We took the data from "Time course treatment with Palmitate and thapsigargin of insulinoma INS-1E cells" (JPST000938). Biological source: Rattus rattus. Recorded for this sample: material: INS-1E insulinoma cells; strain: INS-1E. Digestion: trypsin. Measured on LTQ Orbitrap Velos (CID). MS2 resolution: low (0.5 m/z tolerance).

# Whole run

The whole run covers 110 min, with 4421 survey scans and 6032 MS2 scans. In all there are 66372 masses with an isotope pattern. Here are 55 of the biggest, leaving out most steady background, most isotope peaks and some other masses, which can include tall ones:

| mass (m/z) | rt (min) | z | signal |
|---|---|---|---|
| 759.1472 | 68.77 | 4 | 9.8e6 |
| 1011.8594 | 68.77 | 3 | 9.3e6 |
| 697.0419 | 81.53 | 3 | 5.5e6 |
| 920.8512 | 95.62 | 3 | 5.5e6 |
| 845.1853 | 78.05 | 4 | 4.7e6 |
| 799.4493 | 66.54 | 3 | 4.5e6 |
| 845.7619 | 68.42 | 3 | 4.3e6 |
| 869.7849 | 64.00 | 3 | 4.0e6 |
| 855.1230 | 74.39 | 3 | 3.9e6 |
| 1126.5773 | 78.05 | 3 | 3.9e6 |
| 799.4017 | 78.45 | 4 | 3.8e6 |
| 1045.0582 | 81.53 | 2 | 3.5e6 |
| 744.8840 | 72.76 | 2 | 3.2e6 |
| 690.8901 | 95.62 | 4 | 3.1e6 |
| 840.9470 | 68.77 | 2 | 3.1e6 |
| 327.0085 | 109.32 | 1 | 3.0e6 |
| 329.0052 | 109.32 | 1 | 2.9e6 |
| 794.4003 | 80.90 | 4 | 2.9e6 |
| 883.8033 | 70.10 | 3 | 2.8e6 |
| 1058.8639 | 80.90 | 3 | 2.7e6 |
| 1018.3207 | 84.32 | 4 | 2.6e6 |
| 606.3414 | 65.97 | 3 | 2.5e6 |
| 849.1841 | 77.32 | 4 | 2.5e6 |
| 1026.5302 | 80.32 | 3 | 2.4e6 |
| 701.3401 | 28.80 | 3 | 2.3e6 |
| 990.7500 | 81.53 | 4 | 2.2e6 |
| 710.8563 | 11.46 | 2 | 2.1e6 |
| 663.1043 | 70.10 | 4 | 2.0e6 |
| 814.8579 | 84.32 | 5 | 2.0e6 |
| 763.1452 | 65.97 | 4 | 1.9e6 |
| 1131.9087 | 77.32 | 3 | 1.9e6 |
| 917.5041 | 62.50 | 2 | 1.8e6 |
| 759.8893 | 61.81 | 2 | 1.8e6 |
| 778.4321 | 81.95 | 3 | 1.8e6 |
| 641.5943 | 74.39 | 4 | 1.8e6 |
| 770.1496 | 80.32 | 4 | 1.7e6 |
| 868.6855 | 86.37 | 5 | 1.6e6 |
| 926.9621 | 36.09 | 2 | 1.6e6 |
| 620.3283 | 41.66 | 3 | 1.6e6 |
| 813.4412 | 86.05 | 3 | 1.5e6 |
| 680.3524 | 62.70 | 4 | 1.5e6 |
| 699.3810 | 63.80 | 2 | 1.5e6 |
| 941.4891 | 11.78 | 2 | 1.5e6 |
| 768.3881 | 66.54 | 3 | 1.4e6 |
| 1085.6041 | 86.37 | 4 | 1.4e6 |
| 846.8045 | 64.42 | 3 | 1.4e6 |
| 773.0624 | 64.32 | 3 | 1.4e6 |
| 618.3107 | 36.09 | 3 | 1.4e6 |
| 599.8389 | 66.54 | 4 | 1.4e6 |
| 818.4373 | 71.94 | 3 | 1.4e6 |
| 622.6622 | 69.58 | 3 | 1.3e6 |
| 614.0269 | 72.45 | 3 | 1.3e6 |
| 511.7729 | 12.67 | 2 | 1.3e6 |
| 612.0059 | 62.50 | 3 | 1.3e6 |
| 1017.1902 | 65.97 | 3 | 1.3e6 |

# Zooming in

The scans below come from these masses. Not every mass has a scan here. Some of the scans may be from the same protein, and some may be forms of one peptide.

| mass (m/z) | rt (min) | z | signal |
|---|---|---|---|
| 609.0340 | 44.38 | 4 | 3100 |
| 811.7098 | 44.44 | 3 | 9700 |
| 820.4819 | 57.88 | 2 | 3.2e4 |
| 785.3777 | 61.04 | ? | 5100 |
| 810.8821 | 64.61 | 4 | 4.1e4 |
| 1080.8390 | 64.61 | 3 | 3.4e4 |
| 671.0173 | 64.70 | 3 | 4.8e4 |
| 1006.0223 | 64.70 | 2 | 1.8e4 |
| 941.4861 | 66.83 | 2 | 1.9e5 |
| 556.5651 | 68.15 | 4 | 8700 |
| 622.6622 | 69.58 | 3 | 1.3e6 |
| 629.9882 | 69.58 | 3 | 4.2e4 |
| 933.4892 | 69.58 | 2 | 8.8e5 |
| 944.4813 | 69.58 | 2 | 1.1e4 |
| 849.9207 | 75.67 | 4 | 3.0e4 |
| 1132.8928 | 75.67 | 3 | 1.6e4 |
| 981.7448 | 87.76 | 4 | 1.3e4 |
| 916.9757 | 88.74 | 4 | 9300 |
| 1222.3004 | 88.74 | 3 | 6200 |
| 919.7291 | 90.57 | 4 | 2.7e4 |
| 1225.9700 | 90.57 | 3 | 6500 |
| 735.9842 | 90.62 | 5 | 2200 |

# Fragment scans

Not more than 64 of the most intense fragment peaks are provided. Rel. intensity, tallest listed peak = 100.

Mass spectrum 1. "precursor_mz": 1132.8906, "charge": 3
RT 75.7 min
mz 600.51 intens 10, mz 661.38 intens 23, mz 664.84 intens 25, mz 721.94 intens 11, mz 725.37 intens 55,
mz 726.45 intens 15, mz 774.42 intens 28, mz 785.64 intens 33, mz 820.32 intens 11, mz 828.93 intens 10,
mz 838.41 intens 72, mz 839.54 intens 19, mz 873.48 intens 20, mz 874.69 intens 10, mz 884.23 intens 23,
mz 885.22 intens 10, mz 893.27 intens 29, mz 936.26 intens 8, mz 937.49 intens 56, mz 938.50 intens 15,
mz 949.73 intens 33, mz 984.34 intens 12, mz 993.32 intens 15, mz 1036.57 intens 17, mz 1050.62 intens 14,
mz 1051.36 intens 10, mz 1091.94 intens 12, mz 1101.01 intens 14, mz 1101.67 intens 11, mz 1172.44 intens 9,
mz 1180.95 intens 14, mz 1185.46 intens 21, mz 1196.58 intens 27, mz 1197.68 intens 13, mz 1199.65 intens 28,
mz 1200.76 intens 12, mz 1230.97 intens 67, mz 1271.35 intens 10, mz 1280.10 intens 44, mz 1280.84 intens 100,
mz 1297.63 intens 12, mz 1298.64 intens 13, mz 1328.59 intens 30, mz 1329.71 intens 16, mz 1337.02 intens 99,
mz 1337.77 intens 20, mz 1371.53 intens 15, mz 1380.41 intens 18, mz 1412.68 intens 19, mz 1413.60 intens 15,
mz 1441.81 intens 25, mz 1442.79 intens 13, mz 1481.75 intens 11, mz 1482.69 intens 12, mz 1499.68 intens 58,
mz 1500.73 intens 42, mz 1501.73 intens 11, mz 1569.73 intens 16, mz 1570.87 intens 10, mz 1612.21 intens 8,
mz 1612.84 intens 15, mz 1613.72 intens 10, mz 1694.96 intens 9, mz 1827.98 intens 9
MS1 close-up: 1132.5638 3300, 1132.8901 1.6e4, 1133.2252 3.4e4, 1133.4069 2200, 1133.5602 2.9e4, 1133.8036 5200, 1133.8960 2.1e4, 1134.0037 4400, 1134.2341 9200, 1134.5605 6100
Interpretation: (+304.21)-TLHETELAELQSQISDTC(+57.02)VVLSM(+15.99)DNSR
Chance of being right: 99%
Close rivals: none
Interpreted peaks:
mz 600.51 intens 10 = b8 2+, mz 661.38 intens 23 = unknown, mz 664.84 intens 25 = b9 2+, mz 721.94 intens 11 = unknown, mz 725.37 intens 55 = y6,
mz 726.45 intens 15 = y6 isotope, mz 774.42 intens 28 = unknown, mz 785.64 intens 33 = b11 2+, mz 820.32 intens 11 = unknown, mz 828.93 intens 10 = b12 2+,
mz 838.41 intens 72 = y7, mz 839.54 intens 19 = y7 isotope, mz 873.48 intens 20 = unknown, mz 874.69 intens 10 = unknown, mz 884.23 intens 23 = b13-H2O 2+,
mz 885.22 intens 10 = unknown, mz 893.27 intens 29 = b13 2+, mz 936.26 intens 8 = unknown, mz 937.49 intens 56 = y8, mz 938.50 intens 15 = y8 isotope,
mz 949.73 intens 33 = b14 2+, mz 984.34 intens 12 = unknown, mz 993.32 intens 15 = b15 2+, mz 1036.57 intens 17 = y9, mz 1050.62 intens 14 = b16 2+,
mz 1051.36 intens 10 = unknown, mz 1091.94 intens 12 = unknown, mz 1101.01 intens 14 = b17 2+, mz 1101.67 intens 11 = unknown, mz 1172.44 intens 9 = unknown,
mz 1180.95 intens 14 = unknown, mz 1185.46 intens 21 = unknown, mz 1196.58 intens 27 = y10, mz 1197.68 intens 13 = y10 isotope, mz 1199.65 intens 28 = b8,
mz 1200.76 intens 12 = b8 isotope, mz 1230.97 intens 67 = b19 2+, mz 1271.35 intens 10 = b20-H2O 2+, mz 1280.10 intens 44 = b20 2+, mz 1280.84 intens 100 = unknown,
mz 1297.63 intens 12 = y11, mz 1298.64 intens 13 = unknown, mz 1328.59 intens 30 = unknown, mz 1329.71 intens 16 = unknown, mz 1337.02 intens 99 = b21 2+,
mz 1337.77 intens 20 = unknown, mz 1371.53 intens 15 = y24 2+ or b22-H2O 2+, mz 1380.41 intens 18 = b22 2+, mz 1412.68 intens 19 = y12, mz 1413.60 intens 15 = y12 isotope,
mz 1441.81 intens 25 = b10, mz 1442.79 intens 13 = b10 isotope, mz 1481.75 intens 11 = unknown, mz 1482.69 intens 12 = y13-NH3, mz 1499.68 intens 58 = y13,
mz 1500.73 intens 42 = y13 isotope, mz 1501.73 intens 11 = unknown, mz 1569.73 intens 16 = unknown, mz 1570.87 intens 10 = unknown, mz 1612.21 intens 8 = unknown,
mz 1612.84 intens 15 = y14, mz 1613.72 intens 10 = y14 isotope, mz 1694.96 intens 9 = unknown, mz 1827.98 intens 9 = y16

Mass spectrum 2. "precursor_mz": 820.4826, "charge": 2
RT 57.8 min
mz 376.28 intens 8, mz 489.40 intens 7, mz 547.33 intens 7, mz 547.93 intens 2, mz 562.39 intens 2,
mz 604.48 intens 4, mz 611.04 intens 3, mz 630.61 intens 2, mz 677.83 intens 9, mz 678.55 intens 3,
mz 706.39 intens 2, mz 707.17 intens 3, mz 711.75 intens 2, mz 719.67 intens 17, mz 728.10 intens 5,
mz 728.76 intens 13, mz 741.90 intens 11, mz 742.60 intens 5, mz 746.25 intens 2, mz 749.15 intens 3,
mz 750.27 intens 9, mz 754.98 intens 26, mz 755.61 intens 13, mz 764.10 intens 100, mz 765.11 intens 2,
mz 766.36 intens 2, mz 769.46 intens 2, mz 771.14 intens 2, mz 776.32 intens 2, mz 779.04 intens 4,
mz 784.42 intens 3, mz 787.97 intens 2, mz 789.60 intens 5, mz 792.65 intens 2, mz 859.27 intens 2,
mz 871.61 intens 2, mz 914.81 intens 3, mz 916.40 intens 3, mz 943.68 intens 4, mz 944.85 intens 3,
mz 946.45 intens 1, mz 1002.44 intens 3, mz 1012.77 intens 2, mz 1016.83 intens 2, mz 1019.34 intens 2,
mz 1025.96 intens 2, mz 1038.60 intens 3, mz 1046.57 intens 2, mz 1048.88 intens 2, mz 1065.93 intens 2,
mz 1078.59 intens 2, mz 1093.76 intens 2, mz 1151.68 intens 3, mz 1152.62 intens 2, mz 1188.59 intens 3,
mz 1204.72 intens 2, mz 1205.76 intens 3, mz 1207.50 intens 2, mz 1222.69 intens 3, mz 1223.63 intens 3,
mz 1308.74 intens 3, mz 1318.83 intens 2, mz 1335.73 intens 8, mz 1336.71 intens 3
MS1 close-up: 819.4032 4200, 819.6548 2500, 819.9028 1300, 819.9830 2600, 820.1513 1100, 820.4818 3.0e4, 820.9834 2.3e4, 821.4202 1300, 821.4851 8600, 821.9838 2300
Interpretation: (+304.21)-AVPRGIPRNAER
Chance of being right: 35%
Close rivals: (+304.21)-QGFIALRDLFR 20%
More than one sequence is compatible with the scan.
Interpreted peaks for the first candidate:
mz 376.28 intens 8 = b1, mz 489.40 intens 7 = y4, mz 547.33 intens 7 = unknown, mz 547.93 intens 2 = unknown, mz 562.39 intens 2 = unknown,
mz 604.48 intens 4 = unknown, mz 611.04 intens 3 = unknown, mz 630.61 intens 2 = unknown, mz 677.83 intens 9 = unknown, mz 678.55 intens 3 = unknown,
mz 706.39 intens 2 = unknown, mz 707.17 intens 3 = unknown, mz 711.75 intens 2 = unknown, mz 719.67 intens 17 = unknown, mz 728.10 intens 5 = unknown,
mz 728.76 intens 13 = b4, mz 741.90 intens 11 = unknown, mz 742.60 intens 5 = y6, mz 746.25 intens 2 = unknown, mz 749.15 intens 3 = unknown,
mz 750.27 intens 9 = unknown, mz 754.98 intens 26 = unknown, mz 755.61 intens 13 = unknown, mz 764.10 intens 100 = unknown, mz 765.11 intens 2 = unknown,
mz 766.36 intens 2 = unknown, mz 769.46 intens 2 = unknown, mz 771.14 intens 2 = unknown, mz 776.32 intens 2 = unknown, mz 779.04 intens 4 = unknown,
mz 784.42 intens 3 = unknown, mz 787.97 intens 2 = unknown, mz 789.60 intens 5 = unknown, mz 792.65 intens 2 = unknown, mz 859.27 intens 2 = unknown,
mz 871.61 intens 2 = unknown, mz 914.81 intens 3 = unknown, mz 916.40 intens 3 = unknown, mz 943.68 intens 4 = unknown, mz 944.85 intens 3 = unknown,
mz 946.45 intens 1 = unknown, mz 1002.44 intens 3 = unknown, mz 1012.77 intens 2 = unknown, mz 1016.83 intens 2 = unknown, mz 1019.34 intens 2 = unknown,
mz 1025.96 intens 2 = unknown, mz 1038.60 intens 3 = unknown, mz 1046.57 intens 2 = unknown, mz 1048.88 intens 2 = unknown, mz 1065.93 intens 2 = unknown,
mz 1078.59 intens 2 = unknown, mz 1093.76 intens 2 = unknown, mz 1151.68 intens 3 = b8, mz 1152.62 intens 2 = b8 isotope, mz 1188.59 intens 3 = unknown,
mz 1204.72 intens 2 = unknown, mz 1205.76 intens 3 = unknown, mz 1207.50 intens 2 = unknown, mz 1222.69 intens 3 = unknown, mz 1223.63 intens 3 = unknown,
mz 1308.74 intens 3 = unknown, mz 1318.83 intens 2 = unknown, mz 1335.73 intens 8 = unknown, mz 1336.71 intens 3 = unknown

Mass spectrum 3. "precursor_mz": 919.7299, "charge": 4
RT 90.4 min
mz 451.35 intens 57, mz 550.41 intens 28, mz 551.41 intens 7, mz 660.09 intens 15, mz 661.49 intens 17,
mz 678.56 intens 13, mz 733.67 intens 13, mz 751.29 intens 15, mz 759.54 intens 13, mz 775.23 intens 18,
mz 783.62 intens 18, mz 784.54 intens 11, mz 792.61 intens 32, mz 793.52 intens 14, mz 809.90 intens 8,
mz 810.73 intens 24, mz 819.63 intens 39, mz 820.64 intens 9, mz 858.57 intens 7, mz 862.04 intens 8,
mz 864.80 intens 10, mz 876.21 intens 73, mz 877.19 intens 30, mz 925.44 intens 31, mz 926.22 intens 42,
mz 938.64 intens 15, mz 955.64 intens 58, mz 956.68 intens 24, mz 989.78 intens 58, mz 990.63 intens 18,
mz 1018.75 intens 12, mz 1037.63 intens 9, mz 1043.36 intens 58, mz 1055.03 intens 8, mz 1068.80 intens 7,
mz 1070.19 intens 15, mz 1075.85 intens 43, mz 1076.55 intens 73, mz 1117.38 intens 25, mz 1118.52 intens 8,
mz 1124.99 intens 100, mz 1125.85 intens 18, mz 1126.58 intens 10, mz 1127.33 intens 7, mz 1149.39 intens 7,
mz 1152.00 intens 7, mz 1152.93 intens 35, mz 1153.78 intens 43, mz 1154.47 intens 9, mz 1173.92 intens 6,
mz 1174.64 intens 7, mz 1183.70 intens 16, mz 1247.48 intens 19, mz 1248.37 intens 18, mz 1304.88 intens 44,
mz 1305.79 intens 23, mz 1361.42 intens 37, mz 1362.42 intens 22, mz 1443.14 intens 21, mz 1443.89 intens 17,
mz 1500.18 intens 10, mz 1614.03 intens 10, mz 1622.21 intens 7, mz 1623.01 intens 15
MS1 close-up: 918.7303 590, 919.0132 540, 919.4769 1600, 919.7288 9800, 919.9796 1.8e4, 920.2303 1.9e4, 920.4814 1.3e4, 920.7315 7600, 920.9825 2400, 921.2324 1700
Interpretation: (+304.21)-LEQEFTEHFTAIVQGDTLEDIYNQVK(+304.21)
Chance of being right: 99%
Close rivals: none
Interpreted peaks:
mz 451.35 intens 57 = y1, mz 550.41 intens 28 = y2, mz 551.41 intens 7 = y2 isotope, mz 660.09 intens 15 = b8 2+, mz 661.49 intens 17 = y3-NH3,
mz 678.56 intens 13 = y3, mz 733.67 intens 13 = b9 2+, mz 751.29 intens 15 = unknown, mz 759.54 intens 13 = unknown, mz 775.23 intens 18 = unknown,
mz 783.62 intens 18 = unknown, mz 784.54 intens 11 = unknown, mz 792.61 intens 32 = y4, mz 793.52 intens 14 = y4 isotope, mz 809.90 intens 8 = unknown,
mz 810.73 intens 24 = unknown, mz 819.63 intens 39 = b11 2+, mz 820.64 intens 9 = unknown, mz 858.57 intens 7 = unknown, mz 862.04 intens 8 = unknown,
mz 864.80 intens 10 = unknown, mz 876.21 intens 73 = b12 2+, mz 877.19 intens 30 = unknown, mz 925.44 intens 31 = b13 2+, mz 926.22 intens 42 = unknown,
mz 938.64 intens 15 = y5-NH3, mz 955.64 intens 58 = y5, mz 956.68 intens 24 = y5 isotope, mz 989.78 intens 58 = b14 2+, mz 990.63 intens 18 = unknown,
mz 1018.75 intens 12 = unknown, mz 1037.63 intens 9 = unknown, mz 1043.36 intens 58 = unknown, mz 1055.03 intens 8 = unknown, mz 1068.80 intens 7 = y6,
mz 1070.19 intens 15 = unknown, mz 1075.85 intens 43 = b16 2+, mz 1076.55 intens 73 = unknown, mz 1117.38 intens 25 = b17-H2O 2+, mz 1118.52 intens 8 = unknown,
mz 1124.99 intens 100 = unknown, mz 1125.85 intens 18 = unknown, mz 1126.58 intens 10 = unknown, mz 1127.33 intens 7 = unknown, mz 1149.39 intens 7 = unknown,
mz 1152.00 intens 7 = unknown, mz 1152.93 intens 35 = unknown, mz 1153.78 intens 43 = unknown, mz 1154.47 intens 9 = unknown, mz 1173.92 intens 6 = b18-H2O 2+,
mz 1174.64 intens 7 = unknown, mz 1183.70 intens 16 = y7, mz 1247.48 intens 19 = b19 2+, mz 1248.37 intens 18 = unknown, mz 1304.88 intens 44 = b20 2+,
mz 1305.79 intens 23 = unknown, mz 1361.42 intens 37 = b21 2+, mz 1362.42 intens 22 = unknown, mz 1443.14 intens 21 = b22 2+, mz 1443.89 intens 17 = unknown,
mz 1500.18 intens 10 = b23 2+, mz 1614.03 intens 10 = unknown, mz 1622.21 intens 7 = unknown, mz 1623.01 intens 15 = unknown

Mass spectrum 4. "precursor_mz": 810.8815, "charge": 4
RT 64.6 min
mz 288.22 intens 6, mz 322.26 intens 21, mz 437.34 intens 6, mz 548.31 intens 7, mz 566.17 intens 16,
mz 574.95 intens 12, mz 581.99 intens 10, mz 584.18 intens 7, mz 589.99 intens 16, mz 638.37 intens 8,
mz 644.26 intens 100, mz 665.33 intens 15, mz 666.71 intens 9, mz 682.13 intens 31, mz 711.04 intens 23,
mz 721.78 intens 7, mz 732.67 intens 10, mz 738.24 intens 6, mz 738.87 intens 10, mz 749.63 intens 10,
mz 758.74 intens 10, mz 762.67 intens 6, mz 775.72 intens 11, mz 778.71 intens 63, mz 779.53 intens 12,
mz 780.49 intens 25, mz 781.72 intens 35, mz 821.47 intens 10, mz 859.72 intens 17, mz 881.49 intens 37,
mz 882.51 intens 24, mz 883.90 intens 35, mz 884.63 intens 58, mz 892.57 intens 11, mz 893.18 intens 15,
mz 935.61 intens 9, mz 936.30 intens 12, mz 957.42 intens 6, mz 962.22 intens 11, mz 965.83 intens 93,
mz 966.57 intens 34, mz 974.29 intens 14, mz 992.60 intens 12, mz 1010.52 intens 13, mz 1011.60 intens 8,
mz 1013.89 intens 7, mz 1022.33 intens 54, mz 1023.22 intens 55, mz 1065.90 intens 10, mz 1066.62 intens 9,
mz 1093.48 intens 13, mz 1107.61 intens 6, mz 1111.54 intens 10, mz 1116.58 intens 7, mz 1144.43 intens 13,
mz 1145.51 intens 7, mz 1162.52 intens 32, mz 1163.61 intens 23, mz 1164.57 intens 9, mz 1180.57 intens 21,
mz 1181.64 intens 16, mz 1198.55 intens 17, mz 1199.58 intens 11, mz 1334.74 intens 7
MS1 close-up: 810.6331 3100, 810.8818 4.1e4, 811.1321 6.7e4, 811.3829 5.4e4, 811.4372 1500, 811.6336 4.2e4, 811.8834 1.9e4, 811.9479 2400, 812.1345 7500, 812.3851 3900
Interpretation: (+304.21)-STNPQDHPM(+15.99)INPNYLSTETDVEDFR
Chance of being right: 99%
Close rivals: none
Interpreted peaks:
mz 288.22 intens 6 = unknown, mz 322.26 intens 21 = y2, mz 437.34 intens 6 = y3, mz 548.31 intens 7 = y4-H2O, mz 566.17 intens 16 = y4,
mz 574.95 intens 12 = unknown, mz 581.99 intens 10 = unknown, mz 584.18 intens 7 = unknown, mz 589.99 intens 16 = unknown, mz 638.37 intens 8 = unknown,
mz 644.26 intens 100 = unknown, mz 665.33 intens 15 = y5, mz 666.71 intens 9 = unknown, mz 682.13 intens 31 = unknown, mz 711.04 intens 23 = unknown,
mz 721.78 intens 7 = unknown, mz 732.67 intens 10 = unknown, mz 738.24 intens 6 = y12 2+, mz 738.87 intens 10 = unknown, mz 749.63 intens 10 = unknown,
mz 758.74 intens 10 = unknown, mz 762.67 intens 6 = unknown, mz 775.72 intens 11 = unknown, mz 778.71 intens 63 = b11 2+, mz 779.53 intens 12 = unknown,
mz 780.49 intens 25 = y6, mz 781.72 intens 35 = unknown, mz 821.47 intens 10 = unknown, mz 859.72 intens 17 = unknown, mz 881.49 intens 37 = y7,
mz 882.51 intens 24 = y7 isotope, mz 883.90 intens 35 = b13 2+, mz 884.63 intens 58 = unknown, mz 892.57 intens 11 = unknown, mz 893.18 intens 15 = unknown,
mz 935.61 intens 9 = unknown, mz 936.30 intens 12 = unknown, mz 957.42 intens 6 = unknown, mz 962.22 intens 11 = unknown, mz 965.83 intens 93 = b14 2+,
mz 966.57 intens 34 = unknown, mz 974.29 intens 14 = unknown, mz 992.60 intens 12 = unknown, mz 1010.52 intens 13 = y8, mz 1011.60 intens 8 = y8 isotope,
mz 1013.89 intens 7 = unknown, mz 1022.33 intens 54 = b15 2+, mz 1023.22 intens 55 = unknown, mz 1065.90 intens 10 = b16 2+, mz 1066.62 intens 9 = b7-H2O,
mz 1093.48 intens 13 = y9-H2O, mz 1107.61 intens 6 = unknown, mz 1111.54 intens 10 = y9, mz 1116.58 intens 7 = unknown, mz 1144.43 intens 13 = unknown,
mz 1145.51 intens 7 = unknown, mz 1162.52 intens 32 = unknown, mz 1163.61 intens 23 = unknown, mz 1164.57 intens 9 = unknown, mz 1180.57 intens 21 = b18 2+ or y10-H2O,
mz 1181.64 intens 16 = unknown, mz 1198.55 intens 17 = y10, mz 1199.58 intens 11 = y10 isotope, mz 1334.74 intens 7 = unknown

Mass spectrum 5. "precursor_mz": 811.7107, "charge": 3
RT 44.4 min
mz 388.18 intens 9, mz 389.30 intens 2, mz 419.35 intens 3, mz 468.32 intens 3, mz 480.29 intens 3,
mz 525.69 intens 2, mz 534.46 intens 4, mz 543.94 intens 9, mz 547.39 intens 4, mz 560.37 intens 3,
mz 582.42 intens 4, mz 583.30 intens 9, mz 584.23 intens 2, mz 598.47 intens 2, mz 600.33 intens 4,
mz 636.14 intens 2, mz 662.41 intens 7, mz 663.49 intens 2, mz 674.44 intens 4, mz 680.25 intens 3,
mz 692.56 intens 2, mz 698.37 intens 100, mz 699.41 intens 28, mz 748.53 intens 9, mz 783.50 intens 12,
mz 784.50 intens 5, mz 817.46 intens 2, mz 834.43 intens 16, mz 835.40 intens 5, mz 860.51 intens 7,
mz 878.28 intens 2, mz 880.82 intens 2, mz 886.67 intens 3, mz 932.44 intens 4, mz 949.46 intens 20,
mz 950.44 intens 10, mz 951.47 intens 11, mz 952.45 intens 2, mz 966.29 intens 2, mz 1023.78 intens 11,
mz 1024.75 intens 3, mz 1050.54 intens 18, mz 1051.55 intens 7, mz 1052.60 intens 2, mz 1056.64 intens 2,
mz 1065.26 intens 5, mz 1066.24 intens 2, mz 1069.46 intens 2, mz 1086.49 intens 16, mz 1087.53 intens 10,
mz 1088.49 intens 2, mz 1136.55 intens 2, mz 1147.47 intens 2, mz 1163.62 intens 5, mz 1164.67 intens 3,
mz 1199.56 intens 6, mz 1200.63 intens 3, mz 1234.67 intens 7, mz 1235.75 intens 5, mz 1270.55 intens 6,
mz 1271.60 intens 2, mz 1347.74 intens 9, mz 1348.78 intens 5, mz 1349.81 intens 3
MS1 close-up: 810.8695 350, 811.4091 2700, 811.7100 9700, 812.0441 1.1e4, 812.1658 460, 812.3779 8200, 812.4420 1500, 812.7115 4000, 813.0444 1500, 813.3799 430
Interpretation: (+304.21)-NQDEC(+57.02)VIALHDC(+57.02)NGDVNR
Chance of being right: 99%
Close rivals: none
Interpreted peaks:
mz 388.18 intens 9 = y3, mz 389.30 intens 2 = y3 isotope, mz 419.35 intens 3 = b1, mz 468.32 intens 3 = unknown, mz 480.29 intens 3 = unknown,
mz 525.69 intens 2 = unknown, mz 534.46 intens 4 = unknown, mz 543.94 intens 9 = y9 2+, mz 547.39 intens 4 = b2, mz 560.37 intens 3 = y5,
mz 582.42 intens 4 = unknown, mz 583.30 intens 9 = unknown, mz 584.23 intens 2 = unknown, mz 598.47 intens 2 = unknown, mz 600.33 intens 4 = y10 2+,
mz 636.14 intens 2 = unknown, mz 662.41 intens 7 = b3, mz 663.49 intens 2 = b3 isotope, mz 674.44 intens 4 = unknown, mz 680.25 intens 3 = unknown,
mz 692.56 intens 2 = unknown, mz 698.37 intens 100 = unknown, mz 699.41 intens 28 = unknown, mz 748.53 intens 9 = unknown, mz 783.50 intens 12 = unknown,
mz 784.50 intens 5 = unknown, mz 817.46 intens 2 = unknown, mz 834.43 intens 16 = y7, mz 835.40 intens 5 = y7 isotope, mz 860.51 intens 7 = unknown,
mz 878.28 intens 2 = unknown, mz 880.82 intens 2 = unknown, mz 886.67 intens 3 = y15 2+, mz 932.44 intens 4 = y8-NH3, mz 949.46 intens 20 = y8,
mz 950.44 intens 10 = y8 isotope, mz 951.47 intens 11 = b5, mz 952.45 intens 2 = b5 isotope, mz 966.29 intens 2 = unknown, mz 1023.78 intens 11 = b15 2+,
mz 1024.75 intens 3 = unknown, mz 1050.54 intens 18 = b6, mz 1051.55 intens 7 = b6 isotope, mz 1052.60 intens 2 = unknown, mz 1056.64 intens 2 = unknown,
mz 1065.26 intens 5 = unknown, mz 1066.24 intens 2 = unknown, mz 1069.46 intens 2 = y9-NH3, mz 1086.49 intens 16 = y9, mz 1087.53 intens 10 = y9 isotope,
mz 1088.49 intens 2 = unknown, mz 1136.55 intens 2 = unknown, mz 1147.47 intens 2 = unknown, mz 1163.62 intens 5 = b7, mz 1164.67 intens 3 = b7 isotope,
mz 1199.56 intens 6 = y10, mz 1200.63 intens 3 = y10 isotope, mz 1234.67 intens 7 = b8, mz 1235.75 intens 5 = b8 isotope, mz 1270.55 intens 6 = y11,
mz 1271.60 intens 2 = y11 isotope, mz 1347.74 intens 9 = b9, mz 1348.78 intens 5 = b9 isotope, mz 1349.81 intens 3 = unknown

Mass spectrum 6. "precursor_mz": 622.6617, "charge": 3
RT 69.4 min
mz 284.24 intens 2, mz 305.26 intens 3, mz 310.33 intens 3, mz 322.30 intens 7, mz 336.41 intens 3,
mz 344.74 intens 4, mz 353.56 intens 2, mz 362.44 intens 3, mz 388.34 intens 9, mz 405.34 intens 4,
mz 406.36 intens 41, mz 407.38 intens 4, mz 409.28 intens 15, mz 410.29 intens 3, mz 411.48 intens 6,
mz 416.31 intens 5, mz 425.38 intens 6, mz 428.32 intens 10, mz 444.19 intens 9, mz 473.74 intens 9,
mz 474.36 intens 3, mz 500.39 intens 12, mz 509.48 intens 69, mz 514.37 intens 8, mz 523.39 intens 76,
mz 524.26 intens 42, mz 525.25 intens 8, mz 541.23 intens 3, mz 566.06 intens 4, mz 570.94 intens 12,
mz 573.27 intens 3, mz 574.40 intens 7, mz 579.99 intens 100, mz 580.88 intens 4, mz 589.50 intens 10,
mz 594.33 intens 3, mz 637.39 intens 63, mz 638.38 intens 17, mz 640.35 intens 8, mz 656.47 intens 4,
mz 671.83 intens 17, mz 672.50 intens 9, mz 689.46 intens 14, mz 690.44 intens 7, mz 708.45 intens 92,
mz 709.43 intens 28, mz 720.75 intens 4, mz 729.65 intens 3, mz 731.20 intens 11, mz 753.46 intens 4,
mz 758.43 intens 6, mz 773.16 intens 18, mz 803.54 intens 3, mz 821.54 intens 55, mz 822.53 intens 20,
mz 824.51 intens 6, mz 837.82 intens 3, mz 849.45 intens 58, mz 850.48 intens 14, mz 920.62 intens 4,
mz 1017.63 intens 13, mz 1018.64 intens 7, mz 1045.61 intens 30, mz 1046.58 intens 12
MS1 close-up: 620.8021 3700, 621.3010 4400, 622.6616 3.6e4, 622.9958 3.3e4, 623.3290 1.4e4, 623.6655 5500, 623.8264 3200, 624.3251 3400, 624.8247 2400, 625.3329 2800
Interpretation: (+304.21)-TPADC(+57.02)PVIAIDSFR
Chance of being right: 99%
Close rivals: none
Interpreted peaks:
mz 284.24 intens 2 = unknown, mz 305.26 intens 3 = y2-NH3, mz 310.33 intens 3 = unknown, mz 322.30 intens 7 = y2, mz 336.41 intens 3 = unknown,
mz 344.74 intens 4 = unknown, mz 353.56 intens 2 = unknown, mz 362.44 intens 3 = unknown, mz 388.34 intens 9 = unknown, mz 405.34 intens 4 = unknown,
mz 406.36 intens 41 = b1, mz 407.38 intens 4 = b1 isotope, mz 409.28 intens 15 = y3, mz 410.29 intens 3 = y3 isotope, mz 411.48 intens 6 = y7 2+,
mz 416.31 intens 5 = unknown, mz 425.38 intens 6 = unknown, mz 428.32 intens 10 = unknown, mz 444.19 intens 9 = unknown, mz 473.74 intens 9 = unknown,
mz 474.36 intens 3 = unknown, mz 500.39 intens 12 = y9-H2O 2+, mz 509.48 intens 69 = y9 2+, mz 514.37 intens 8 = b7-H2O 2+, mz 523.39 intens 76 = b7 2+,
mz 524.26 intens 42 = y4, mz 525.25 intens 8 = y4 isotope, mz 541.23 intens 3 = unknown, mz 566.06 intens 4 = unknown, mz 570.94 intens 12 = b8-H2O 2+,
mz 573.27 intens 3 = unknown, mz 574.40 intens 7 = b3, mz 579.99 intens 100 = b8 2+, mz 580.88 intens 4 = unknown, mz 589.50 intens 10 = y10 2+,
mz 594.33 intens 3 = unknown, mz 637.39 intens 63 = y5, mz 638.38 intens 17 = y5 isotope, mz 640.35 intens 8 = unknown, mz 656.47 intens 4 = unknown,
mz 671.83 intens 17 = b10 2+, mz 672.50 intens 9 = unknown, mz 689.46 intens 14 = b4, mz 690.44 intens 7 = unknown, mz 708.45 intens 92 = y6,
mz 709.43 intens 28 = y6 isotope, mz 720.75 intens 4 = unknown, mz 729.65 intens 3 = unknown, mz 731.20 intens 11 = y13 2+, mz 753.46 intens 4 = unknown,
mz 758.43 intens 6 = unknown, mz 773.16 intens 18 = b12 2+, mz 803.54 intens 3 = y7-H2O, mz 821.54 intens 55 = y7, mz 822.53 intens 20 = y7 isotope,
mz 824.51 intens 6 = unknown, mz 837.82 intens 3 = unknown, mz 849.45 intens 58 = b5, mz 850.48 intens 14 = b5 isotope, mz 920.62 intens 4 = y8,
mz 1017.63 intens 13 = y9, mz 1018.64 intens 7 = y9 isotope, mz 1045.61 intens 30 = b7, mz 1046.58 intens 12 = b7 isotope

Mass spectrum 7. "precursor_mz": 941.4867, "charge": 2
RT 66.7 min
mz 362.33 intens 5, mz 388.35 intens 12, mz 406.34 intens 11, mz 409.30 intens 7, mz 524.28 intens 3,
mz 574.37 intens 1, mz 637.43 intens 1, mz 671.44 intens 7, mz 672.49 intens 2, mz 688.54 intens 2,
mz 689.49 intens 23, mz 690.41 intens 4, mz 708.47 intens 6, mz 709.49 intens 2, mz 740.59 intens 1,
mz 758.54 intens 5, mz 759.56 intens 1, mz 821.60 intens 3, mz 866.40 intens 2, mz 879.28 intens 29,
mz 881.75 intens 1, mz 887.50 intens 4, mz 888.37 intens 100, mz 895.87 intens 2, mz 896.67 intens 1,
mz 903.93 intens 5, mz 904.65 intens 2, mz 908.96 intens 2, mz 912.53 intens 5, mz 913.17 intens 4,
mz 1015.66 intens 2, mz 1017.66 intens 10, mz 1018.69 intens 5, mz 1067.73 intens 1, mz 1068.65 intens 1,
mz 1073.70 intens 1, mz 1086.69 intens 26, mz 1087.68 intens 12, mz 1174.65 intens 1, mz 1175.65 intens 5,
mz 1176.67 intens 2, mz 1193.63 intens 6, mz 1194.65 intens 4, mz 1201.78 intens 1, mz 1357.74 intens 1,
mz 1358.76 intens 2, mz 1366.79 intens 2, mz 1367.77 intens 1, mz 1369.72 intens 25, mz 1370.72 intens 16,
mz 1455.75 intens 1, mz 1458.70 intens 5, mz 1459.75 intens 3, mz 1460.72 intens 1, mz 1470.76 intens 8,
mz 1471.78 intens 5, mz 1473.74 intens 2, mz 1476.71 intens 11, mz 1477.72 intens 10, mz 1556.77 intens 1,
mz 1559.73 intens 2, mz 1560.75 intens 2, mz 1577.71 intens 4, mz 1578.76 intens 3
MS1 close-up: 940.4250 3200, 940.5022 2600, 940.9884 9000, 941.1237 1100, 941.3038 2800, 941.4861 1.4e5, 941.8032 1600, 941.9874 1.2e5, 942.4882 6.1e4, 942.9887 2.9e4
Against scan 6, this peptide measures about 16.00 Da heavier. The peaks in common include that scan's b1, b3, b4, y3, y4, y5 and y6.
Interpretation: (+304.21)-TPADC(+57.02)P(+15.99)VIAIDSFR
Chance of being right: 75%
Close rivals: none
Interpreted peaks:
mz 362.33 intens 5 = unknown, mz 388.35 intens 12 = unknown, mz 406.34 intens 11 = b1, mz 409.30 intens 7 = y3, mz 524.28 intens 3 = y4,
mz 574.37 intens 1 = b3, mz 637.43 intens 1 = y5, mz 671.44 intens 7 = b4-H2O, mz 672.49 intens 2 = b4-H2O isotope, mz 688.54 intens 2 = unknown,
mz 689.49 intens 23 = b4, mz 690.41 intens 4 = unknown, mz 708.47 intens 6 = y6, mz 709.49 intens 2 = y6 isotope, mz 740.59 intens 1 = unknown,
mz 758.54 intens 5 = unknown, mz 759.56 intens 1 = unknown, mz 821.60 intens 3 = unknown, mz 866.40 intens 2 = unknown, mz 879.28 intens 29 = unknown,
mz 881.75 intens 1 = unknown, mz 887.50 intens 4 = unknown, mz 888.37 intens 100 = unknown, mz 895.87 intens 2 = unknown, mz 896.67 intens 1 = unknown,
mz 903.93 intens 5 = unknown, mz 904.65 intens 2 = unknown, mz 908.96 intens 2 = unknown, mz 912.53 intens 5 = unknown, mz 913.17 intens 4 = unknown,
mz 1015.66 intens 2 = y9-H2O, mz 1017.66 intens 10 = unknown, mz 1018.69 intens 5 = unknown, mz 1067.73 intens 1 = unknown, mz 1068.65 intens 1 = unknown,
mz 1073.70 intens 1 = unknown, mz 1086.69 intens 26 = unknown, mz 1087.68 intens 12 = unknown, mz 1174.65 intens 1 = b8, mz 1175.65 intens 5 = y10-H2O,
mz 1176.67 intens 2 = unknown, mz 1193.63 intens 6 = y10, mz 1194.65 intens 4 = y10 isotope, mz 1201.78 intens 1 = unknown, mz 1357.74 intens 1 = unknown,
mz 1358.76 intens 2 = b10, mz 1366.79 intens 2 = unknown, mz 1367.77 intens 1 = unknown, mz 1369.72 intens 25 = unknown, mz 1370.72 intens 16 = unknown,
mz 1455.75 intens 1 = unknown, mz 1458.70 intens 5 = y13-H2O, mz 1459.75 intens 3 = unknown, mz 1460.72 intens 1 = unknown, mz 1470.76 intens 8 = unknown,
mz 1471.78 intens 5 = unknown, mz 1473.74 intens 2 = unknown, mz 1476.71 intens 11 = y13, mz 1477.72 intens 10 = y13 isotope, mz 1556.77 intens 1 = unknown,
mz 1559.73 intens 2 = unknown, mz 1560.75 intens 2 = unknown, mz 1577.71 intens 4 = unknown, mz 1578.76 intens 3 = unknown

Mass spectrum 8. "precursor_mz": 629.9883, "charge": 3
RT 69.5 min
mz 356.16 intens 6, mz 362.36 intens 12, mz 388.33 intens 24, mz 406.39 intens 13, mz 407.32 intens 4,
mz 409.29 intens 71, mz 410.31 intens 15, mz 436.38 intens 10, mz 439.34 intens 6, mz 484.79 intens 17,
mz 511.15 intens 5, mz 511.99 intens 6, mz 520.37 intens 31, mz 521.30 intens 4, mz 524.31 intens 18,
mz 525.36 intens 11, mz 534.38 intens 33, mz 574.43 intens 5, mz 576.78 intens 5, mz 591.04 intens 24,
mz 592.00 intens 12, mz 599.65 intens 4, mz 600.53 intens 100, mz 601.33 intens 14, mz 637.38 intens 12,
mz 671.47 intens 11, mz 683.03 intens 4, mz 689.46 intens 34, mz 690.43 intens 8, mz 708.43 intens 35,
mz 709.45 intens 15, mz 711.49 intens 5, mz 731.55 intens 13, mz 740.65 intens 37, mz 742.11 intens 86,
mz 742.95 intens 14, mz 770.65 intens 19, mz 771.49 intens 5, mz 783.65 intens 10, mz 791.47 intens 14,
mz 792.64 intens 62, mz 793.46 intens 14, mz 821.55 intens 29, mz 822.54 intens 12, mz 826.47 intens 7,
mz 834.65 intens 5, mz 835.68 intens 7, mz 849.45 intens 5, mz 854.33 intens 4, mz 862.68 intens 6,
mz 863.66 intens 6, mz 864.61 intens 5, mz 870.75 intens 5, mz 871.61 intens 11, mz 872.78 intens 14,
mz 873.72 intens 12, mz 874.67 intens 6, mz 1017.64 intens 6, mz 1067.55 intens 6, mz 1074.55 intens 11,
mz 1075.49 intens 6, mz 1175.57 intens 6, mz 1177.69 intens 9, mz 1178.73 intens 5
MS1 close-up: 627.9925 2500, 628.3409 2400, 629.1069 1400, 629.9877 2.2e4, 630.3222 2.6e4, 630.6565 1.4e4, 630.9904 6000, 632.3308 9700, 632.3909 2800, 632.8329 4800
Compared with scan 6, the neutral mass is about 21.98 Da heavier. Shared peaks include that scan's b1, b3, y3, y4, y5, y6, y7 and y9. Moved by the same mass, divided by the ion's charge: scan 6's b4 to 711.49, b7 to 1067.55, b7 2+ to 534.38, b8 2+ to 591.04, b10 2+ to 683.03.
Interpretation: (+304.21)-TPADC(+57.02)PVIAIDSFR and a sodium ion in place of a proton (+21.982 Da), position not fixed by the fragments
Chance of being right: 90%
Close rivals: none
Interpreted peaks:
mz 356.16 intens 6 = unknown, mz 362.36 intens 12 = unknown, mz 388.33 intens 24 = unknown, mz 406.39 intens 13 = b1, mz 407.32 intens 4 = b1 isotope,
mz 409.29 intens 71 = y3, mz 410.31 intens 15 = y3 isotope, mz 436.38 intens 10 = b5 2+, mz 439.34 intens 6 = unknown, mz 484.79 intens 17 = b6 2+,
mz 511.15 intens 5 = unknown, mz 511.99 intens 6 = unknown, mz 520.37 intens 31 = unknown, mz 521.30 intens 4 = unknown, mz 524.31 intens 18 = y4,
mz 525.36 intens 11 = unknown, mz 534.38 intens 33 = b7 2+, mz 574.43 intens 5 = b3, mz 576.78 intens 5 = unknown, mz 591.04 intens 24 = b8 2+,
mz 592.00 intens 12 = unknown, mz 599.65 intens 4 = unknown, mz 600.53 intens 100 = unknown, mz 601.33 intens 14 = unknown, mz 637.38 intens 12 = y5,
mz 671.47 intens 11 = unknown, mz 683.03 intens 4 = b10 2+, mz 689.46 intens 34 = unknown, mz 690.43 intens 8 = unknown, mz 708.43 intens 35 = y6,
mz 709.45 intens 15 = y6 isotope, mz 711.49 intens 5 = b4, mz 731.55 intens 13 = b11-H2O 2+, mz 740.65 intens 37 = b11 2+, mz 742.11 intens 86 = y13 2+,
mz 742.95 intens 14 = unknown, mz 770.65 intens 19 = unknown, mz 771.49 intens 5 = unknown, mz 783.65 intens 10 = unknown, mz 791.47 intens 14 = unknown,
mz 792.64 intens 62 = unknown, mz 793.46 intens 14 = unknown, mz 821.55 intens 29 = y7, mz 822.54 intens 12 = y7 isotope, mz 826.47 intens 7 = unknown,
mz 834.65 intens 5 = unknown, mz 835.68 intens 7 = unknown, mz 849.45 intens 5 = unknown, mz 854.33 intens 4 = unknown, mz 862.68 intens 6 = unknown,
mz 863.66 intens 6 = unknown, mz 864.61 intens 5 = unknown, mz 870.75 intens 5 = unknown, mz 871.61 intens 11 = unknown, mz 872.78 intens 14 = unknown,
mz 873.72 intens 12 = unknown, mz 874.67 intens 6 = unknown, mz 1017.64 intens 6 = y9, mz 1067.55 intens 6 = b7, mz 1074.55 intens 11 = unknown,
mz 1075.49 intens 6 = unknown, mz 1175.57 intens 6 = unknown, mz 1177.69 intens 9 = y10, mz 1178.73 intens 5 = y10 isotope

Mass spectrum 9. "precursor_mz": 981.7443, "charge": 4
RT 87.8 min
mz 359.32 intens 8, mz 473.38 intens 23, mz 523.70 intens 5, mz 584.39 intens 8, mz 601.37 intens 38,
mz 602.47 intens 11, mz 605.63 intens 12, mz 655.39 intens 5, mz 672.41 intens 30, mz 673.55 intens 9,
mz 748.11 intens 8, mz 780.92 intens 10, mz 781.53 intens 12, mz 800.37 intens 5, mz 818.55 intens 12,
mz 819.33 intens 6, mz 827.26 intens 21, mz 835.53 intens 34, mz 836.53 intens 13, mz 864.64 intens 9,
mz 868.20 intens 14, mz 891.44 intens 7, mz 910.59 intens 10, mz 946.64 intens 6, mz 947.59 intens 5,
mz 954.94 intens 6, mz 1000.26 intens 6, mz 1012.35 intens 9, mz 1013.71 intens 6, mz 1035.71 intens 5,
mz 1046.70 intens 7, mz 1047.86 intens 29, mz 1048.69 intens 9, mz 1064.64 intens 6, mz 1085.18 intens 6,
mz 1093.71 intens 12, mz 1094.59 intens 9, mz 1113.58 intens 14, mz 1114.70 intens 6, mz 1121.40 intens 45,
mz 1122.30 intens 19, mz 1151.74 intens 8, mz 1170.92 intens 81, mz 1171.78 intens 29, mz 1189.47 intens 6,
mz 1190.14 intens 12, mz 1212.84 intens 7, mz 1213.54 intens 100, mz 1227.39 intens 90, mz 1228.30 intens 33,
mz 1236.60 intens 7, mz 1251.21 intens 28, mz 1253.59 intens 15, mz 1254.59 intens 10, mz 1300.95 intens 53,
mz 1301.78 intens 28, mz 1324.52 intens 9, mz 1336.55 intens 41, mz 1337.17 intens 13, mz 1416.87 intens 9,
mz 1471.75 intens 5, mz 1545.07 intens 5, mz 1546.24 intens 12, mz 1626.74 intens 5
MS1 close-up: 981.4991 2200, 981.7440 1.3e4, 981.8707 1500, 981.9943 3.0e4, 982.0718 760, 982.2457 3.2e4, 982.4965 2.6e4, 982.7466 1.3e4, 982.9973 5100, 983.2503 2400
Interpretation: (+304.21)-EGILFVTYPDGRPTGDAFVLFAC(+57.02)EEYAQNALR
Chance of being right: 99%
Close rivals: none
Interpreted peaks:
mz 359.32 intens 8 = y3, mz 473.38 intens 23 = y4, mz 523.70 intens 5 = unknown, mz 584.39 intens 8 = y5-NH3, mz 601.37 intens 38 = y5,
mz 602.47 intens 11 = y5 isotope, mz 605.63 intens 12 = unknown, mz 655.39 intens 5 = y6-NH3, mz 672.41 intens 30 = y6, mz 673.55 intens 9 = y6 isotope,
mz 748.11 intens 8 = unknown, mz 780.92 intens 10 = unknown, mz 781.53 intens 12 = unknown, mz 800.37 intens 5 = unknown, mz 818.55 intens 12 = unknown,
mz 819.33 intens 6 = unknown, mz 827.26 intens 21 = b12 2+, mz 835.53 intens 34 = y7, mz 836.53 intens 13 = y7 isotope, mz 864.64 intens 9 = b5,
mz 868.20 intens 14 = unknown, mz 891.44 intens 7 = unknown, mz 910.59 intens 10 = unknown, mz 946.64 intens 6 = unknown, mz 947.59 intens 5 = unknown,
mz 954.94 intens 6 = unknown, mz 1000.26 intens 6 = unknown, mz 1012.35 intens 9 = b16 2+, mz 1013.71 intens 6 = unknown, mz 1035.71 intens 5 = unknown,
mz 1046.70 intens 7 = b7-H2O, mz 1047.86 intens 29 = b17 2+, mz 1048.69 intens 9 = unknown, mz 1064.64 intens 6 = b7, mz 1085.18 intens 6 = unknown,
mz 1093.71 intens 12 = y9, mz 1094.59 intens 9 = y9 isotope, mz 1113.58 intens 14 = unknown, mz 1114.70 intens 6 = unknown, mz 1121.40 intens 45 = b18 2+,
mz 1122.30 intens 19 = unknown, mz 1151.74 intens 8 = unknown, mz 1170.92 intens 81 = b19 2+, mz 1171.78 intens 29 = unknown, mz 1189.47 intens 6 = unknown,
mz 1190.14 intens 12 = unknown, mz 1212.84 intens 7 = unknown, mz 1213.54 intens 100 = unknown, mz 1227.39 intens 90 = b20 2+, mz 1228.30 intens 33 = unknown,
mz 1236.60 intens 7 = y10-NH3, mz 1251.21 intens 28 = unknown, mz 1253.59 intens 15 = y10, mz 1254.59 intens 10 = y10 isotope, mz 1300.95 intens 53 = b21 2+ or y23 2+,
mz 1301.78 intens 28 = unknown, mz 1324.52 intens 9 = y11, mz 1336.55 intens 41 = b22 2+, mz 1337.17 intens 13 = unknown, mz 1416.87 intens 9 = unknown,
mz 1471.75 intens 5 = unknown, mz 1545.07 intens 5 = unknown, mz 1546.24 intens 12 = unknown, mz 1626.74 intens 5 = b26 2+

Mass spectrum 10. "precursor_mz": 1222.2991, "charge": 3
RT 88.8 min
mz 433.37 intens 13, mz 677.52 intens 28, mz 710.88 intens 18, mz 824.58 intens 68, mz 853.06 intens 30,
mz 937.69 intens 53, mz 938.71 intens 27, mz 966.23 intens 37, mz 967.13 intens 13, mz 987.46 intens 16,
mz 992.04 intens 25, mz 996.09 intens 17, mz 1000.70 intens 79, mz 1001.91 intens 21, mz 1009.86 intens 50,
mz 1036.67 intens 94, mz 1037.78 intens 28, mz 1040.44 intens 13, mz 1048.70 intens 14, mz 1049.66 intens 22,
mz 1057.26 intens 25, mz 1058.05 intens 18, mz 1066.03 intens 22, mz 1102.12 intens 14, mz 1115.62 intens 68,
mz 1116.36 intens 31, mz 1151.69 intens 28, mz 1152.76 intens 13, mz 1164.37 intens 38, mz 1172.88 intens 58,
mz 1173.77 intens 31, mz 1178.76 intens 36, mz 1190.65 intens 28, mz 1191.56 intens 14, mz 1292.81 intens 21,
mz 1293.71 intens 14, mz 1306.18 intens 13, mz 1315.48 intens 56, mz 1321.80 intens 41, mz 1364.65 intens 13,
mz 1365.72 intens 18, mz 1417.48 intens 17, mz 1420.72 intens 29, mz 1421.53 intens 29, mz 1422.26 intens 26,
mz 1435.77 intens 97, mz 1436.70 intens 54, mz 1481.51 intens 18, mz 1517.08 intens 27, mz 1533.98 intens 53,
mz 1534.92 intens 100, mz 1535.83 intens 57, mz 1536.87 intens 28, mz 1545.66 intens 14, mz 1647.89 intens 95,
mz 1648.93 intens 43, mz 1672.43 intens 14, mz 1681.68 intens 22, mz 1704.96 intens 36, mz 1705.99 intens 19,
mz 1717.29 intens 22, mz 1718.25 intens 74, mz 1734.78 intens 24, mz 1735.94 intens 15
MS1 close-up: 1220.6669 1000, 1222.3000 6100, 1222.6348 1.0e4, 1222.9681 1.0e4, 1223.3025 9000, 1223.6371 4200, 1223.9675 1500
Interpretation: (+304.21)-QAERLFENQLNGPESIVNIGDVLFTGTADGR
Chance of being right: 99%
Close rivals: none
Interpreted peaks:
mz 433.37 intens 13 = b1, mz 677.52 intens 28 = y7, mz 710.88 intens 18 = b9 2+, mz 824.58 intens 68 = y8 or y16 2+, mz 853.06 intens 30 = b12 2+,
mz 937.69 intens 53 = y9, mz 938.71 intens 27 = y9 isotope, mz 966.23 intens 37 = b14 2+, mz 967.13 intens 13 = unknown, mz 987.46 intens 16 = unknown,
mz 992.04 intens 25 = unknown, mz 996.09 intens 17 = unknown, mz 1000.70 intens 79 = b15-H2O 2+ or y20-H2O 2+, mz 1001.91 intens 21 = unknown, mz 1009.86 intens 50 = y20 2+ or b15 2+,
mz 1036.67 intens 94 = y10, mz 1037.78 intens 28 = y10 isotope, mz 1040.44 intens 13 = unknown, mz 1048.70 intens 14 = unknown, mz 1049.66 intens 22 = b6,
mz 1057.26 intens 25 = b16-H2O 2+, mz 1058.05 intens 18 = unknown, mz 1066.03 intens 22 = b16 2+, mz 1102.12 intens 14 = unknown, mz 1115.62 intens 68 = b17 2+,
mz 1116.36 intens 31 = unknown, mz 1151.69 intens 28 = y11, mz 1152.76 intens 13 = y11 isotope, mz 1164.37 intens 38 = unknown, mz 1172.88 intens 58 = b18 2+,
mz 1173.77 intens 31 = unknown, mz 1178.76 intens 36 = b7, mz 1190.65 intens 28 = y12-H2O, mz 1191.56 intens 14 = y12-H2O isotope, mz 1292.81 intens 21 = b8,
mz 1293.71 intens 14 = b8 isotope, mz 1306.18 intens 13 = unknown, mz 1315.48 intens 56 = b21 2+, mz 1321.80 intens 41 = y13, mz 1364.65 intens 13 = b22 2+,
mz 1365.72 intens 18 = unknown, mz 1417.48 intens 17 = unknown, mz 1420.72 intens 29 = b9, mz 1421.53 intens 29 = b23 2+, mz 1422.26 intens 26 = unknown,
mz 1435.77 intens 97 = y14, mz 1436.70 intens 54 = y14 isotope, mz 1481.51 intens 18 = unknown, mz 1517.08 intens 27 = y28 2+, mz 1533.98 intens 53 = b10,
mz 1534.92 intens 100 = y15, mz 1535.83 intens 57 = y15 isotope, mz 1536.87 intens 28 = unknown, mz 1545.66 intens 14 = b25 2+, mz 1647.89 intens 95 = y16 or b11,
mz 1648.93 intens 43 = unknown, mz 1672.43 intens 14 = unknown, mz 1681.68 intens 22 = unknown, mz 1704.96 intens 36 = b12, mz 1705.99 intens 19 = b12 isotope,
mz 1717.29 intens 22 = unknown, mz 1718.25 intens 74 = unknown, mz 1734.78 intens 24 = y17, mz 1735.94 intens 15 = y17 isotope

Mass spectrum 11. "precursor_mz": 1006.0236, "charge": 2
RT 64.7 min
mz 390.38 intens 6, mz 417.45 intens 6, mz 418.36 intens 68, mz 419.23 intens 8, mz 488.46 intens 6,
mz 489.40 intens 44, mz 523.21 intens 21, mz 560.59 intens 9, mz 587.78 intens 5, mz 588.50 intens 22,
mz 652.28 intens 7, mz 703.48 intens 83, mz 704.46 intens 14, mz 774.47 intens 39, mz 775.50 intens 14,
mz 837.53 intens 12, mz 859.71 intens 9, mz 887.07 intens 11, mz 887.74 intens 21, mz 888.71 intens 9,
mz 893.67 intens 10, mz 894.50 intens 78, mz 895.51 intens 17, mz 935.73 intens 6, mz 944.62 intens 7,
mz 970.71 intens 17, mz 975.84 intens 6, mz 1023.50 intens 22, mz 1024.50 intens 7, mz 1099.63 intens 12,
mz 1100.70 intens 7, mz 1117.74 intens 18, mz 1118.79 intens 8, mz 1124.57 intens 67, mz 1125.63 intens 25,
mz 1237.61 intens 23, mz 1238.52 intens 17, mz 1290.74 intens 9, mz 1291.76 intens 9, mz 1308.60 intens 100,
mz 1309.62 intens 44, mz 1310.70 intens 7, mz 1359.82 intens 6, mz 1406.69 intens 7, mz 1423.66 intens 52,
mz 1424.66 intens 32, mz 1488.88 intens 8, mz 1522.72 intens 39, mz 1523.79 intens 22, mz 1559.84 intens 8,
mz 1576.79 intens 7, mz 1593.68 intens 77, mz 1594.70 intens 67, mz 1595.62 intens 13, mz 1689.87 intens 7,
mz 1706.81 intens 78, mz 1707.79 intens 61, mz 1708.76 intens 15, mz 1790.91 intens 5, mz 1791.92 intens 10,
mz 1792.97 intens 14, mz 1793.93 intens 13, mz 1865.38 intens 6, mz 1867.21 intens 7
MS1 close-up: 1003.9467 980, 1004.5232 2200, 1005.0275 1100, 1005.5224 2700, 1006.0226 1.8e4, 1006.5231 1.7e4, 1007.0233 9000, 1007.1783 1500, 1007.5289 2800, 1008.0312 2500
Interpretation: (+304.21)-LAVDALTEGGQEAYNR
Chance of being right: 99%
Close rivals: none
Interpreted peaks:
mz 390.38 intens 6 = a1, mz 417.45 intens 6 = unknown, mz 418.36 intens 68 = b1, mz 419.23 intens 8 = b1 isotope, mz 488.46 intens 6 = unknown,
mz 489.40 intens 44 = b2, mz 523.21 intens 21 = y4, mz 560.59 intens 9 = a3, mz 587.78 intens 5 = unknown, mz 588.50 intens 22 = b3,
mz 652.28 intens 7 = y5, mz 703.48 intens 83 = b4, mz 704.46 intens 14 = b4 isotope, mz 774.47 intens 39 = b5, mz 775.50 intens 14 = b5 isotope,
mz 837.53 intens 12 = y7, mz 859.71 intens 9 = a6, mz 887.07 intens 11 = unknown, mz 887.74 intens 21 = b6, mz 888.71 intens 9 = b6 isotope,
mz 893.67 intens 10 = unknown, mz 894.50 intens 78 = y8, mz 895.51 intens 17 = y8 isotope, mz 935.73 intens 6 = unknown, mz 944.62 intens 7 = unknown,
mz 970.71 intens 17 = b7-H2O, mz 975.84 intens 6 = unknown, mz 1023.50 intens 22 = y9, mz 1024.50 intens 7 = y9 isotope, mz 1099.63 intens 12 = b8-H2O,
mz 1100.70 intens 7 = unknown, mz 1117.74 intens 18 = b8, mz 1118.79 intens 8 = b8 isotope, mz 1124.57 intens 67 = y10, mz 1125.63 intens 25 = y10 isotope,
mz 1237.61 intens 23 = y11, mz 1238.52 intens 17 = y11 isotope, mz 1290.74 intens 9 = y12-H2O, mz 1291.76 intens 9 = y12-H2O isotope, mz 1308.60 intens 100 = y12,
mz 1309.62 intens 44 = y12 isotope, mz 1310.70 intens 7 = unknown, mz 1359.82 intens 6 = b11, mz 1406.69 intens 7 = y13-NH3, mz 1423.66 intens 52 = y13,
mz 1424.66 intens 32 = y13 isotope, mz 1488.88 intens 8 = b12, mz 1522.72 intens 39 = y14, mz 1523.79 intens 22 = y14 isotope, mz 1559.84 intens 8 = b13,
mz 1576.79 intens 7 = y15-NH3, mz 1593.68 intens 77 = y15, mz 1594.70 intens 67 = y15 isotope, mz 1595.62 intens 13 = unknown, mz 1689.87 intens 7 = unknown,
mz 1706.81 intens 78 = unknown, mz 1707.79 intens 61 = unknown, mz 1708.76 intens 15 = unknown, mz 1790.91 intens 5 = unknown, mz 1791.92 intens 10 = unknown,
mz 1792.97 intens 14 = unknown, mz 1793.93 intens 13 = unknown, mz 1865.38 intens 6 = unknown, mz 1867.21 intens 7 = unknown

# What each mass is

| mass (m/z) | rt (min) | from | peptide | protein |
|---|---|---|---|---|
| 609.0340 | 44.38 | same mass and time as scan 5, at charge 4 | (+304.21)-NQDEC(+57.02)VIALHDC(+57.02)NGDVNR | Ubap2l |
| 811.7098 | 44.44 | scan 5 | (+304.21)-NQDEC(+57.02)VIALHDC(+57.02)NGDVNR | Ubap2l |
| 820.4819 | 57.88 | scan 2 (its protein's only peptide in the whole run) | (+304.21)-AVPRGIPRNAER (only a guess) | Slit3, if the peptide is right (rests on one peptide) |
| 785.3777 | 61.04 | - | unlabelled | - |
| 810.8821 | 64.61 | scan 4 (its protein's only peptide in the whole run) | (+304.21)-STNPQDHPM(+15.99)INPNYLSTETDVEDFR | Chdh (rests on one peptide) |
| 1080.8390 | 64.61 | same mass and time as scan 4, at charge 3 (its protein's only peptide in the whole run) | (+304.21)-STNPQDHPM(+15.99)INPNYLSTETDVEDFR | Chdh (rests on one peptide) |
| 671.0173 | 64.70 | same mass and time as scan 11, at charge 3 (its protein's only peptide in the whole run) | (+304.21)-LAVDALTEGGQEAYNR | Fam83h (rests on one peptide) |
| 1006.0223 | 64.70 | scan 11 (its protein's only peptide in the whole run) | (+304.21)-LAVDALTEGGQEAYNR | Fam83h (rests on one peptide) |
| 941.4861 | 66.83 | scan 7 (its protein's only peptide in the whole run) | (+304.21)-TPADC(+57.02)P(+15.99)VIAIDSFR (uncertain) | Erp44, if the peptide is right (rests on one peptide) |
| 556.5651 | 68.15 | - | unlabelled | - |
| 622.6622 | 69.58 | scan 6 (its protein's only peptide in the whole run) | (+304.21)-TPADC(+57.02)PVIAIDSFR | Erp44 (rests on one peptide) |
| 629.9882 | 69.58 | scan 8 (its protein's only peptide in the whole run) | (+304.21)-TPADC(+57.02)PVIAIDSFR with a sodium ion in place of a proton (+21.982 Da) (unlocalised) | Erp44 (rests on one peptide) |
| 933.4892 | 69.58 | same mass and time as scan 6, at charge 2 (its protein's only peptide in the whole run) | (+304.21)-TPADC(+57.02)PVIAIDSFR | Erp44 (rests on one peptide) |
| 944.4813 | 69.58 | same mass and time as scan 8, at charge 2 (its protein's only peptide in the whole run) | (+304.21)-TPADC(+57.02)PVIAIDSFR with a sodium ion in place of a proton (+21.982 Da) (unlocalised) | Erp44 (rests on one peptide) |
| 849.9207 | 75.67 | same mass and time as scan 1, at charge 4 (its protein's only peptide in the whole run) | (+304.21)-TLHETELAELQSQISDTC(+57.02)VVLSM(+15.99)DNSR | Krt7 (or a close relative) (rests on one peptide) |
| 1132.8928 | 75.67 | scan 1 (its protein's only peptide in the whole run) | (+304.21)-TLHETELAELQSQISDTC(+57.02)VVLSM(+15.99)DNSR | Krt7 (or a close relative) (rests on one peptide) |
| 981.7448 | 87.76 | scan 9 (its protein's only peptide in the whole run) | (+304.21)-EGILFVTYPDGRPTGDAFVLFAC(+57.02)EEYAQNALR | Esrp1 (rests on one peptide) |
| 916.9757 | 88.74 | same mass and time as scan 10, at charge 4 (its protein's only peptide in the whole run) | (+304.21)-QAERLFENQLNGPESIVNIGDVLFTGTADGR | Apmap (rests on one peptide) |
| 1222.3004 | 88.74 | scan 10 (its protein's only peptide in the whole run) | (+304.21)-QAERLFENQLNGPESIVNIGDVLFTGTADGR | Apmap (rests on one peptide) |
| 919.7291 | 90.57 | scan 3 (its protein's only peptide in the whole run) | (+304.21)-LEQEFTEHFTAIVQGDTLEDIYNQVK(+304.21) | Dlg1 (rests on one peptide) |
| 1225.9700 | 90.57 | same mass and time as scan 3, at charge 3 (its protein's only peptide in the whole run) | (+304.21)-LEQEFTEHFTAIVQGDTLEDIYNQVK(+304.21) | Dlg1 (rests on one peptide) |
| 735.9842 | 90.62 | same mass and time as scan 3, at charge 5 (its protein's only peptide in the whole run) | (+304.21)-LEQEFTEHFTAIVQGDTLEDIYNQVK(+304.21) | Dlg1 (rests on one peptide) |